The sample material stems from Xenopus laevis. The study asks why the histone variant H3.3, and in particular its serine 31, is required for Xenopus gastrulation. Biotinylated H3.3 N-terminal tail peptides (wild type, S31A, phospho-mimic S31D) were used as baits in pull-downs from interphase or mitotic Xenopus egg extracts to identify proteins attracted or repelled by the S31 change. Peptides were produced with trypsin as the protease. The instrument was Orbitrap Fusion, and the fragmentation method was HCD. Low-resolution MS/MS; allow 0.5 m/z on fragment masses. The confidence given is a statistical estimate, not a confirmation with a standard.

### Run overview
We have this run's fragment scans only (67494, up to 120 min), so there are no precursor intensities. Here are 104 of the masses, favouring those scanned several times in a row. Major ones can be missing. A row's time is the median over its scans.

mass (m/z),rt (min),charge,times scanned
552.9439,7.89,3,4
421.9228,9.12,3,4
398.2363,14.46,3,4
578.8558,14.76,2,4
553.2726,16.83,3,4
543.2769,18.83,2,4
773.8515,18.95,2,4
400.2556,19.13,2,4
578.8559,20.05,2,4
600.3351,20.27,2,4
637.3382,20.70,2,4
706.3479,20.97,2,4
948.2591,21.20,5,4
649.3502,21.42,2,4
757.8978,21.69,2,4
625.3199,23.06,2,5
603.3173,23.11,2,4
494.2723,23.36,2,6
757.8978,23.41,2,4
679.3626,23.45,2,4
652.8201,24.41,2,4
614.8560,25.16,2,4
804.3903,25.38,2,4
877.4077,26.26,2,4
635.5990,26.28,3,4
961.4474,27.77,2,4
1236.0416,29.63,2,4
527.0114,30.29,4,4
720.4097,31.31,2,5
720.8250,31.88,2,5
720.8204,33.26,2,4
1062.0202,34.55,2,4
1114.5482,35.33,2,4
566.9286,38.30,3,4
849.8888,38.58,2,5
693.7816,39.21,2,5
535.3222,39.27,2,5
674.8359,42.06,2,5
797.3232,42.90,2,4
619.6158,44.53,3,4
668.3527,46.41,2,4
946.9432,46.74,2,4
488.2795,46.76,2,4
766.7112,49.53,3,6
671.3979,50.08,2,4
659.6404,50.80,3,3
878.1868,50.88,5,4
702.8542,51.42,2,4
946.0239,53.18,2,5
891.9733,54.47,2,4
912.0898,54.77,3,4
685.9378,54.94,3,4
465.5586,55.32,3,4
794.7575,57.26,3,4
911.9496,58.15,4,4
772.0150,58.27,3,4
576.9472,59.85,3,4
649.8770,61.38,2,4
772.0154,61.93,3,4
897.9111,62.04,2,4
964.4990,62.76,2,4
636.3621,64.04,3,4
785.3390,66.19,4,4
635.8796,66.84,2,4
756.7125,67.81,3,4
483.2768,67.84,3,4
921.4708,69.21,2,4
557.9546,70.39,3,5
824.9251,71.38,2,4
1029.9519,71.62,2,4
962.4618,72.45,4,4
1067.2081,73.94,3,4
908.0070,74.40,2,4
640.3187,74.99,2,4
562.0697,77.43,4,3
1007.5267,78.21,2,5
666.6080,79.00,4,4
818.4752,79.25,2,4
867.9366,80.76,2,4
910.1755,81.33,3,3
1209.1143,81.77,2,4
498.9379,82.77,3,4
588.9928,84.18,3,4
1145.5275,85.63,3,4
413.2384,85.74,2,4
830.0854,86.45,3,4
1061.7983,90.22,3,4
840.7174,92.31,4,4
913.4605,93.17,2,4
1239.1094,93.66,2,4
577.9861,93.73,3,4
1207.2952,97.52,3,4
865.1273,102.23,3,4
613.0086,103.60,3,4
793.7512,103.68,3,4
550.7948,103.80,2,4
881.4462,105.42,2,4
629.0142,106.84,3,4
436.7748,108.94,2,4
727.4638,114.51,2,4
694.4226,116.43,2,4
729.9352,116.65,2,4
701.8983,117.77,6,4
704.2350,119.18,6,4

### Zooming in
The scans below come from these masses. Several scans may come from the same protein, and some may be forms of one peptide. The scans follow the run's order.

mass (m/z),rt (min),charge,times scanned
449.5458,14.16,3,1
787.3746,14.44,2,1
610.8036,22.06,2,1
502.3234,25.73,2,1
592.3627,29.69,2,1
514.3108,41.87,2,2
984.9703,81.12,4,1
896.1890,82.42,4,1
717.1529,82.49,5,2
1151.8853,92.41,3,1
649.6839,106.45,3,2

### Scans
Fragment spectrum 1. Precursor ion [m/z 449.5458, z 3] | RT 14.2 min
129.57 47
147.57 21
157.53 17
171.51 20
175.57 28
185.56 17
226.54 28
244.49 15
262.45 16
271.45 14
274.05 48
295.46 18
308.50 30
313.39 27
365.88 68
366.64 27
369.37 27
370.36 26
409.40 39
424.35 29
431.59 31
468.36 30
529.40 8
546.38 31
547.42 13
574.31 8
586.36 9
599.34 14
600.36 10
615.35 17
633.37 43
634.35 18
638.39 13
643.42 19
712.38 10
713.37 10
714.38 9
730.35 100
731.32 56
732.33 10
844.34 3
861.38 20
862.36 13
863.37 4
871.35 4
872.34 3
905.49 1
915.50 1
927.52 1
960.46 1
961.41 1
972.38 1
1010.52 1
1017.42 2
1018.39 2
Assigned peaks: 262.45 y(2) +SR, 409.40 y(3) +F, 546.38 y(4) +H, 274.05 y(4) 2+, 633.37 y(5) +S, 730.35 y(6) +P, 365.88 y(6) 2+, 244.49 y(6) 3+, 861.38 y(7) +M, 431.59 y(7) 2+, 960.46 y(8) +V, 529.40 y(4)-NH3, 615.35 y(5)-H2O, 844.34 y(7)-NH3, 369.37 b(4)-H2O, 468.36 b(5)-H2O, 599.34 b(6)-H2O, 547.42 y(4) 13C, 634.35 y(5) 13C, 731.32 y(6) 13C, 862.36 y(7) 13C
Sequence: QSNGVMPSHFSR
Match probability: 99%
Alternatives: none found
Source protein: Small ribosomal subunit protein eS19 (XELAEV_18003966mg, A0AA97PYN5)

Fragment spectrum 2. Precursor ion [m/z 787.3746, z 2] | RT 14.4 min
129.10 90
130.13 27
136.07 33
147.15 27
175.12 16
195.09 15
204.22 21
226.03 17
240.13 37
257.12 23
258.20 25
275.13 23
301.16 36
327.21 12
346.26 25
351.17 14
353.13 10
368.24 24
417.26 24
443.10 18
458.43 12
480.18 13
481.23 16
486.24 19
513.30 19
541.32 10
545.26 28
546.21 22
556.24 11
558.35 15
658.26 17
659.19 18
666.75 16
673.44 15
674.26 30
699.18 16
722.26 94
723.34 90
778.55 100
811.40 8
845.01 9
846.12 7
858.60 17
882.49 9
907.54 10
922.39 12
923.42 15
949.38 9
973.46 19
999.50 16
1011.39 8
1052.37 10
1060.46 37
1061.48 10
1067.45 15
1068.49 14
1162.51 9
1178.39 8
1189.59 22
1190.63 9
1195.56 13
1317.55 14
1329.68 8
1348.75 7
Assigned peaks: 147.15 y(1) +K, 204.22 y(2) +G, 275.13 y(3) +A, 346.26 y(4) +A, 417.26 y(5) +A, 545.26 y(6) +Q, 674.26 y(7) +E, 858.60 y(9) +LA, 973.46 y(10) +D, 1060.46 y(11) +S, 1189.59 y(12) +E, 1317.55 y(13) +Q, 257.12 b(2) +QQ, 129.10 y(1)-H2O, 240.13 b(2)-NH3, 368.24 b(3)-NH3, 699.18 b(6)-NH3, 811.40 b(7)-H2O, 1011.39 b(9)-H2O, 486.24 a(4), 778.55 p-H2O 2+, 1061.48 y(11) 13C, 1190.63 y(12) 13C
Sequence: QQQESDLAEQAAAGK
Match probability: 99%
Alternatives: none found
Source protein: E2F/DP family winged-helix DNA-binding domain-containing protein (e2f5.S, A0A974CKD8)

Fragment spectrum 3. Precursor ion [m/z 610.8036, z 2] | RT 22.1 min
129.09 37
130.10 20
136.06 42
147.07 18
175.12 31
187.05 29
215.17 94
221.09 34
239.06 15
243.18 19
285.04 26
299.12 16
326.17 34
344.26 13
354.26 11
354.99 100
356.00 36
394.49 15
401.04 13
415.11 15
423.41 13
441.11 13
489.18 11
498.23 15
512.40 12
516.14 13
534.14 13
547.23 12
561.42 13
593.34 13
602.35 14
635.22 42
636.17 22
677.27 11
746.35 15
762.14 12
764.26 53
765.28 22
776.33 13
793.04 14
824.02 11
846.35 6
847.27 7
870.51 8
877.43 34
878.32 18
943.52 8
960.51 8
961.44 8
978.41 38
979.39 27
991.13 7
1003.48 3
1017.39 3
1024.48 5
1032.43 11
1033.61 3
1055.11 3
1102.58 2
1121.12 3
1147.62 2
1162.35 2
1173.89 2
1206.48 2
Assigned peaks: 147.07 y(1) +K, 534.14 y(5), 635.22 y(6) +T, 764.26 y(7) +E, 877.43 y(8) +L, 978.41 y(9) +T, 243.18 b(2) +EI, 344.26 b(3) +T, 1017.39 b(9), 129.09 y(1)-H2O, 187.05 y(2)-NH3, 746.35 y(7)-H2O, 960.51 y(9)-H2O, 961.44 y(9)-NH3, 326.17 b(3)-H2O, 215.17 a(2), 636.17 y(6) 13C, 765.28 y(7) 13C, 878.32 y(8) 13C, 979.39 y(9) 13C
Sequence: EITLETQDSGK
Match probability: 99%
Alternatives: none found
Source protein: Ubiquitin-like-conjugating enzyme ATG3 (atg3.L, A0A8J1M8M3)

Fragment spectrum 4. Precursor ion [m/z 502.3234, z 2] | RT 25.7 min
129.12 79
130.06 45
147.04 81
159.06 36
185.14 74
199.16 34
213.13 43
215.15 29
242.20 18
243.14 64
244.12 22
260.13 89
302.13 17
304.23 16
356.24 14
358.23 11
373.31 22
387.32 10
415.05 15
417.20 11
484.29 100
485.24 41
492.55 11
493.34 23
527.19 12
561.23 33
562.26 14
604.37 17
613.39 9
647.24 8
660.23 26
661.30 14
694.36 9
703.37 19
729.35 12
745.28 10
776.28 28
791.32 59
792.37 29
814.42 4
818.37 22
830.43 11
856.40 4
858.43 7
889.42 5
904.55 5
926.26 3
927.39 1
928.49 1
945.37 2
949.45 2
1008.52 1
Assigned peaks: none
Sequence: unknown

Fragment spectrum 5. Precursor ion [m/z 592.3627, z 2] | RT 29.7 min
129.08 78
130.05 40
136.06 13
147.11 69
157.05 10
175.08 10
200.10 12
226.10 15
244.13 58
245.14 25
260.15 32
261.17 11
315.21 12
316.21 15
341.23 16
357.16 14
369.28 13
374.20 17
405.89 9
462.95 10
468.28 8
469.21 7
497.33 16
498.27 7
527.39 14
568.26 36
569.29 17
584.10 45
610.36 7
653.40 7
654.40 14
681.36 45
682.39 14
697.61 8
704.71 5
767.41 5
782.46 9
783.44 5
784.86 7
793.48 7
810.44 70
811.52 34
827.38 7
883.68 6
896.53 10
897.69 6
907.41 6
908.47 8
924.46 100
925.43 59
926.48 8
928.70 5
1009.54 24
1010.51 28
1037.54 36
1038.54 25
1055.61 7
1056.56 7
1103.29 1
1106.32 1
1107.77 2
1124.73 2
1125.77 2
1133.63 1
Assigned peaks: 147.11 y(1) +K, 260.15 y(2) +L, 374.20 y(3) +N, 369.28 b(3) +RVL, 497.33 b(4) +Q, 568.26 b(5) +A, 681.36 b(6) +L, 810.44 b(7) +E, 405.89 b(7) 2+, 924.46 b(8) +N, 462.95 b(8) 2+, 1037.54 b(9) +L, 357.16 y(3)-NH3, 1010.51 y(9)-NH3, 793.48 b(7)-NH3, 907.41 b(8)-NH3, 129.08 a(1), 341.23 a(3), 653.40 a(6), 782.46 a(7), 896.53 a(8), 1009.54 y(9)-H2O or a(9), 569.29 b(5) 13C, 682.39 b(6) 13C, 811.52 b(7) 13C, 925.43 b(8) 13C, 1038.54 b(9) 13C
Sequence: RVLQALENLK
Match probability: 99%
Alternatives: none found
Source protein: a variant or close relative of Small ribosomal subunit protein eS19 (XELAEV_18003966mg, A0AA97PYN5)

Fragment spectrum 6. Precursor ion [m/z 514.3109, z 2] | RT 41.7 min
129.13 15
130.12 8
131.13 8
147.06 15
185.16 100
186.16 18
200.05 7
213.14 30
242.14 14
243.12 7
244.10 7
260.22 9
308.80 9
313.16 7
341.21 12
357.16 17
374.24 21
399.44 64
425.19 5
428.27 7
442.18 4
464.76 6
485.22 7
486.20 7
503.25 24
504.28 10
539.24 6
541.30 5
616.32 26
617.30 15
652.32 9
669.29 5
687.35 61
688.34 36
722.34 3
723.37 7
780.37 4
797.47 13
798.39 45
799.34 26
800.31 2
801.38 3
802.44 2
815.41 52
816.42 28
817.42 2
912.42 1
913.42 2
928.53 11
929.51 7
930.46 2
Relative to scan 5, the neutral mass is about 156.10 Da lighter. The peaks in common include that scan's y(1), y(2) and y(3). Shifted by that mass: that scan's b(3) to 213.14 (b(2) here), b(4) to 341.21 (b(3) here).
Assigned peaks: 147.06 y(1) +K, 260.22 y(2) +L, 374.24 y(3) +N, 503.25 y(4) +E, 616.32 y(5) +L, 308.80 y(5) 2+, 687.35 y(6) +A, 815.41 y(7) +Q, 928.53 y(8) +L, 464.76 y(8) 2+, 213.14 b(2) +VL, 341.21 b(3) +Q, 129.13 y(1)-H2O, 242.14 y(2)-H2O, 357.16 y(3)-NH3, 485.22 y(4)-H2O, 669.29 y(6)-H2O, 797.47 y(7)-H2O, 798.39 y(7)-NH3, 399.44 y(7)-H2O 2+, 185.16 a(2), 313.16 a(3), 504.28 y(4) 13C, 688.34 y(6) 13C, 799.34 y(7)-NH3 13C, 816.42 y(7) 13C, 929.51 y(8) 13C
Sequence: VLQALENLK
Match probability: 99%
Alternatives: none found
Source protein: a variant or close relative of Small ribosomal subunit protein eS19 (XELAEV_18003966mg, A0AA97PYN5)

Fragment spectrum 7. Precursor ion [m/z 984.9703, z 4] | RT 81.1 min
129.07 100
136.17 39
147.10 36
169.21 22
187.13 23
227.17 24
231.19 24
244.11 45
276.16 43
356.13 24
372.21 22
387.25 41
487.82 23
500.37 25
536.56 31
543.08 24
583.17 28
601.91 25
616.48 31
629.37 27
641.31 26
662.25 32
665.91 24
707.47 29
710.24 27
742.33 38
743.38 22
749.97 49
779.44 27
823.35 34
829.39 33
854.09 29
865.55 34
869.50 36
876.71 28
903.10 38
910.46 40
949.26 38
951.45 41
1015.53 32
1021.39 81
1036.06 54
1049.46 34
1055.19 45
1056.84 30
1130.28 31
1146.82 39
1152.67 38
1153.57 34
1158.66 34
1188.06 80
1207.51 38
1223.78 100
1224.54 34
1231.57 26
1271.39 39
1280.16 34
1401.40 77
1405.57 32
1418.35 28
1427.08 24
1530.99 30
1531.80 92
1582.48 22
Assigned peaks: 147.10 y(1) +K, 707.47 y(7), 1021.39 y(9) +QW, 1207.51 y(10) +W, 1405.57 y(12) +PT, 823.35 y(14) 2+ +HC, 665.91 y(17) 3+ +IVH, 749.97 y(19) 3+ +DH, 1152.67 y(20) 2+ +G, 1188.06 y(21) 2+ +A, 1223.78 y(22) 2+ +A, 1280.16 y(23) 2+ +L, 854.09 y(23) 3+, 1418.35 y(25) 2+ +EF, 1530.99 y(27) 2+ +PE, 1055.19 y(28) 3+ +T, 276.16 b(2) +FK, 662.25 b(6), 876.71 b(8) +IT, 1231.57 b(11) +PEE, 616.48 b(11) 2+, 1146.82 b(21) 2+, 1130.28 b(30) 3+, 129.07 y(1)-H2O, 903.10 y(24) 3+ or b(17) 2+
Sequence: FKETGVITPEEFLAAGDHIVHHCPTWQWSAGEESK
Match probability: 70%
Alternatives: FKETGVITPEEFLAAGDHLVHHCPTWQWSAGEESK (confidence 25%)
The I/L forms fit the peaks equally well.
Source protein: Ubiquitin-like-conjugating enzyme ATG3 (atg3.L, A0A8J1M8M3)

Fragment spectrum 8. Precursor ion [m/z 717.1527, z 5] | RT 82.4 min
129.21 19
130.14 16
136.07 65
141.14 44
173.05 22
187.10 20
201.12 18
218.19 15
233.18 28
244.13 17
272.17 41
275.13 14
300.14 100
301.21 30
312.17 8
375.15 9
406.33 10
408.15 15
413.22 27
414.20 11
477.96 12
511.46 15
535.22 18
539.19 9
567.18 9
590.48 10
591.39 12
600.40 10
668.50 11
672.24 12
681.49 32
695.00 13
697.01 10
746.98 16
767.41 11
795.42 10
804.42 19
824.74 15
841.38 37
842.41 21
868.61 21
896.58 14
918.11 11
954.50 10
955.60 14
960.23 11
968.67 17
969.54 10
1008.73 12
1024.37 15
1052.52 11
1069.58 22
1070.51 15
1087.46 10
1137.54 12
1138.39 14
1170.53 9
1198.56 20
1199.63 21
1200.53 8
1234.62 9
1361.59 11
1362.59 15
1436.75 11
Assigned peaks: 275.13 y(2) +KK, 511.46 y(4) +HV, 841.38 y(7) +SQD, 954.50 y(8) +I, 477.96 y(8) 2+, 1069.58 y(9) +D, 535.22 y(9) 2+, 1198.56 y(10) +E, 1361.59 y(11) +Y, 681.49 y(11) 2+, 746.98 y(12) 2+ +M, 868.61 y(14) 2+ +EN, 918.11 y(15) 2+ +V, 968.67 y(16) 2+ +T, 1137.54 y(19) 2+ +QPL, 896.58 y(22) 3+ +EQR, 300.14 b(2) +LW, 413.22 b(3) +L, 1024.37 b(8), 1436.75 b(11) +QRQ, 767.41 b(12) 2+ +P, 1052.52 y(9)-NH3, 272.17 a(2), 136.07 imm. Y, 842.41 y(7) 13C, 1070.51 y(9) 13C
Sequence: LWLFGYDEQRQPLTVENMYEDISQDHVKK
Match probability: 99%
Alternatives: none found
Source protein: Ubiquitin-like-conjugating enzyme ATG3 (atg3.L, A0A8J1M8M3)

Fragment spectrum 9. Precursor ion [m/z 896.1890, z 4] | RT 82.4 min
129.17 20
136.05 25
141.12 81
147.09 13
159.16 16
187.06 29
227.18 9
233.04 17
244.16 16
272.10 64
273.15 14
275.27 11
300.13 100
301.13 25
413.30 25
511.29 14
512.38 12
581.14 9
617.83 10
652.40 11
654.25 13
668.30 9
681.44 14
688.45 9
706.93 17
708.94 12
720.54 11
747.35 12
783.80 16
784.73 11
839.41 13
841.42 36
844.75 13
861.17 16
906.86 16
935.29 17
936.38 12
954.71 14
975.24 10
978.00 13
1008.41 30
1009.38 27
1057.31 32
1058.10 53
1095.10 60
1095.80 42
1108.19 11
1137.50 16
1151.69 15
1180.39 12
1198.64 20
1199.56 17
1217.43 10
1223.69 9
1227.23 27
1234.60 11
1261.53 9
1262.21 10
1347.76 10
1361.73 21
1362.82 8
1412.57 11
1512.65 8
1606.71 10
Same neutral mass as scan 8, in a different charge state and at about the same time. The peaks in common include that scan's y(2), y(4), y(7), y(8), y(10), y(11), y(11) 2+ and y(19) 2+.
Assigned peaks: 147.09 y(1) +K, 275.27 y(2) +K, 511.29 y(4) +HV, 841.42 y(7) +SQD, 954.71 y(8) +I, 1198.64 y(10) +ED, 1361.73 y(11) +Y, 681.44 y(11) 2+, 1606.71 y(13) +NM, 1137.50 y(19) 2+, 1008.41 y(25) 3+, 1057.31 y(26) 3+ +F, 1095.10 y(27) 3+ +L, 300.13 b(2) +LW, 413.30 b(3) +L, 129.17 y(1)-H2O, 272.10 a(2), 136.05 imm. Y, 159.16 imm. W, 1199.56 y(10) 13C, 1362.82 y(11) 13C
Sequence: LWLFGYDEQRQPLTVENMYEDISQDHVKK
Match probability: 99%
Alternatives: none found
Source protein: Ubiquitin-like-conjugating enzyme ATG3 (atg3.L, A0A8J1M8M3)

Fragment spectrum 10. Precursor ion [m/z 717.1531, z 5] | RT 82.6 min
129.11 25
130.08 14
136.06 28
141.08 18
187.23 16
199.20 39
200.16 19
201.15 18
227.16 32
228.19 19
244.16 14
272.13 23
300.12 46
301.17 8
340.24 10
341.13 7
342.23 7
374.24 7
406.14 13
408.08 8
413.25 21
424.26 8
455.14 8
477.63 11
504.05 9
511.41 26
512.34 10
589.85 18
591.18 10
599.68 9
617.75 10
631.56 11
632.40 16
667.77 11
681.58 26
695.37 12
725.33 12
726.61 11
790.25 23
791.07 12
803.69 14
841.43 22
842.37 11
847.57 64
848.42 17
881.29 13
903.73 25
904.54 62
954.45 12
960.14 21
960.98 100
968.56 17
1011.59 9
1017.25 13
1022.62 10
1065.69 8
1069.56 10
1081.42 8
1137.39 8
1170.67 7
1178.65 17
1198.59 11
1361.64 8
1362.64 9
Same precursor as scan 8 and at about the same time. Recurring here: that scan's y(4), y(7), y(8), y(9), y(10), y(11), y(11) 2+ and y(16) 2+.
Assigned peaks: 374.24 y(3) +VKK, 511.41 y(4) +H, 841.43 y(7) +SQD, 954.45 y(8) +I, 1069.56 y(9) +D, 1198.59 y(10) +E, 1361.64 y(11) +Y, 681.58 y(11) 2+, 968.56 y(16) 2+, 300.12 b(2) +LW, 413.25 b(3) +L, 129.11 y(1)-H2O, 847.57 y(21)-H2O 3+, 272.13 a(2), 136.06 imm. Y, 512.34 y(4) 13C, 842.37 y(7) 13C
Sequence: LWLFGYDEQRQPLTVENMYEDISQDHVKK
Match probability: 90%
Alternatives: none found
Source protein: Ubiquitin-like-conjugating enzyme ATG3 (atg3.L, A0A8J1M8M3)

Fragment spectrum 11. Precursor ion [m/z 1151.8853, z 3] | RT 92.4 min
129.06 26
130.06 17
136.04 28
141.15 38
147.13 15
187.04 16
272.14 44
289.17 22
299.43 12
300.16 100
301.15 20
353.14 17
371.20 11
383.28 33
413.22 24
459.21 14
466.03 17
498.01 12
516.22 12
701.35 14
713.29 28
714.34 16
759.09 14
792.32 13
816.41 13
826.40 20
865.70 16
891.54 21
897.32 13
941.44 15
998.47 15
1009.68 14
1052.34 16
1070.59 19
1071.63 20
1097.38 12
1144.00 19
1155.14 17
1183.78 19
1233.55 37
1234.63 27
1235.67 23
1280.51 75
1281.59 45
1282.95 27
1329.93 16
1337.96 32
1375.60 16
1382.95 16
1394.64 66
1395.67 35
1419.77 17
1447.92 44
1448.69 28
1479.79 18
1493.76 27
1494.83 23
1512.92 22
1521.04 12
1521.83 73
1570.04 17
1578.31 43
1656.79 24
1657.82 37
Against scan 9, this peptide measures about 128.09 Da lighter. Recurring here: that scan's b(2), b(3) and y(1). Moved by the same mass: scan 9's y(4) to 383.28 (y(3) here), y(7) to 713.29 (y(6) here), y(8) to 826.40 (y(7) here), y(10) to 1070.59 (y(9) here), y(11) to 1233.55 (y(10) here).
Assigned peaks: 147.13 y(1) +K, 383.28 y(3) +HV, 713.29 y(6) +SQD, 826.40 y(7) +I, 941.44 y(8) +D, 1070.59 y(9) +E, 1233.55 y(10) +Y, 1009.68 y(17) 2+, 1280.51 y(21) 2+, 1337.96 y(22) 2+ +D, 1447.92 y(24) 2+ +GY, 1521.04 y(25) 2+ +F, 300.16 b(2) +LW, 413.22 b(3) +L, 129.06 y(1)-H2O, 1183.78 b(19)-H2O 2+, 272.14 a(2), 1052.34 y(26) 3+ or y(9)-H2O, 136.04 imm. Y, 714.34 y(6) 13C, 1234.63 y(10) 13C
Sequence: LWLFGYDEQRQPLTVENMYEDISQDHVK
Match probability: 99%
Alternatives: none found
Source protein: Ubiquitin-like-conjugating enzyme ATG3 (atg3.L, A0A8J1M8M3)

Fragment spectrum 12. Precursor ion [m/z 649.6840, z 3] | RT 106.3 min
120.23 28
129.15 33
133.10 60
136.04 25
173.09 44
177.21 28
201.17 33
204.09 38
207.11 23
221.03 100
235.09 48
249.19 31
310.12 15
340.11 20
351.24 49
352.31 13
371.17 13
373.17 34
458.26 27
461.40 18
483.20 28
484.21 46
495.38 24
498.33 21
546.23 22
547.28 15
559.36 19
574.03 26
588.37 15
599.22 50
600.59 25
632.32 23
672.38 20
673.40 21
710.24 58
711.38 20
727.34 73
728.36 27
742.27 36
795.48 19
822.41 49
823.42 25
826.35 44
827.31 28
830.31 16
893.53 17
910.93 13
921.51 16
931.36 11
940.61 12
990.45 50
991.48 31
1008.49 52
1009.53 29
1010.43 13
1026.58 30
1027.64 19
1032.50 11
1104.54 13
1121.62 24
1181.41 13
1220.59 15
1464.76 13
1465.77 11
Assigned peaks: 204.09 y(2) +GK, 351.24 y(3) +F, 498.33 y(4) +F, 599.22 y(5) +T, 727.34 y(6) +Q, 826.35 y(7) +V, 1026.58 y(9) +SL, 1464.76 y(13), 249.19 b(2) +TF, 483.20 b(4) +PH, 822.41 b(7) +PEL, 1008.49 b(9) +VS, 1121.62 b(10) +L, 1220.59 b(11) +V, 129.15 y(1)-H2O, 990.45 b(9)-H2O, 221.03 a(2), 461.40 b(8) 2+ or y(8)-H2O 2+, 921.51 b(8) or y(8)-H2O, 352.31 y(3) 13C, 728.36 y(6) 13C, 823.42 b(7) 13C, 827.31 y(7) 13C, 991.48 b(9)-H2O 13C, 1009.53 b(9) 13C, 1027.64 y(9) 13C, 1465.77 y(13) 13C
Sequence: TFPHPELVSLVQTFFGK
Match probability: 99%
Alternatives: none found
Source protein: FAD synthase (flad1, Q6ING7)

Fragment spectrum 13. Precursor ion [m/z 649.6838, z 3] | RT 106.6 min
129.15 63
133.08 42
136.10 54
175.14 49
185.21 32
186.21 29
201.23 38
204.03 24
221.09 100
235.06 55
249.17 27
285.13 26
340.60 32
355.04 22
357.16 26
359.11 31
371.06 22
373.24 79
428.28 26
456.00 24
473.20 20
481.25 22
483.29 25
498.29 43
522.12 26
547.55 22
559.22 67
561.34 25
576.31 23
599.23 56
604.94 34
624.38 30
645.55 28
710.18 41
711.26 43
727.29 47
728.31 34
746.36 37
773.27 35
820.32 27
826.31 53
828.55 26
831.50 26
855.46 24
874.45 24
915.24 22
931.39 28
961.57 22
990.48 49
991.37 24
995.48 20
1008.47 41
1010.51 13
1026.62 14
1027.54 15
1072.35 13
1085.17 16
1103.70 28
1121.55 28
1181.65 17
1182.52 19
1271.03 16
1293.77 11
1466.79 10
Same precursor as scan 12 and at about the same time. The peaks in common include that scan's b(9), b(10), y(2), y(4), y(5), y(6), y(7) and y(9).
Assigned peaks: 204.03 y(2) +GK, 498.29 y(4) +FF, 599.23 y(5) +T, 727.29 y(6) +Q, 826.31 y(7) +V, 1026.62 y(9) +SL, 249.17 b(2) +TF, 483.29 b(4) +PH, 355.04 b(6) 2+ +PE, 1008.47 b(9) +LVS, 1121.55 b(10) +L, 561.34 b(10) 2+, 481.25 y(4)-NH3, 990.48 b(9)-H2O, 221.09 a(2), 991.37 b(9)-H2O 13C
Sequence: TFPHPELVSLVQTFFGK
Match probability: 99%
Alternatives: none found
Source protein: FAD synthase (flad1, Q6ING7)

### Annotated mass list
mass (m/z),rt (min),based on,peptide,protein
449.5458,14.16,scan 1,QSNGVMPSHFSR,Small ribosomal subunit protein eS19 (A0AA97PYN5)
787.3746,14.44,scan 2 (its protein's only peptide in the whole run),QQQESDLAEQAAAGK,e2f5.S (rests on one peptide)
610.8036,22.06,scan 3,EITLETQDSGK,atg3.L
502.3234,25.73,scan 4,no label,-
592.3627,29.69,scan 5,RVLQALENLK,a variant or close relative of Small ribosomal subunit protein eS19 (A0AA97PYN5)
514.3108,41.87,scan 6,VLQALENLK,a variant or close relative of Small ribosomal subunit protein eS19 (A0AA97PYN5)
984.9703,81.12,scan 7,FKETGVITPEEFLAAGDHIVHHCPTWQWSAGEESK (I or L uncertain),atg3.L
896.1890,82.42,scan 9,LWLFGYDEQRQPLTVENMYEDISQDHVKK,atg3.L
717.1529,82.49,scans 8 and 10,LWLFGYDEQRQPLTVENMYEDISQDHVKK,atg3.L
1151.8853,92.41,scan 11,LWLFGYDEQRQPLTVENMYEDISQDHVK,atg3.L
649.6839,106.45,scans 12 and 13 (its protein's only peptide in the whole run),TFPHPELVSLVQTFFGK,flad1 (rests on one peptide)

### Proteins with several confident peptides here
- Scans 1, 5 and 6: 3 peptides of Small ribosomal subunit protein eS19 (XELAEV_18003966mg, A0AA97PYN5) or of its close relatives.
- Scans 3, 7, 8, 9, 10 and 11: 4 peptides of Ubiquitin-like-conjugating enzyme ATG3 (atg3.L, A0A8J1M8M3). These scans cover residues 28-62, 125-135 and 214-242 of its 313 residues.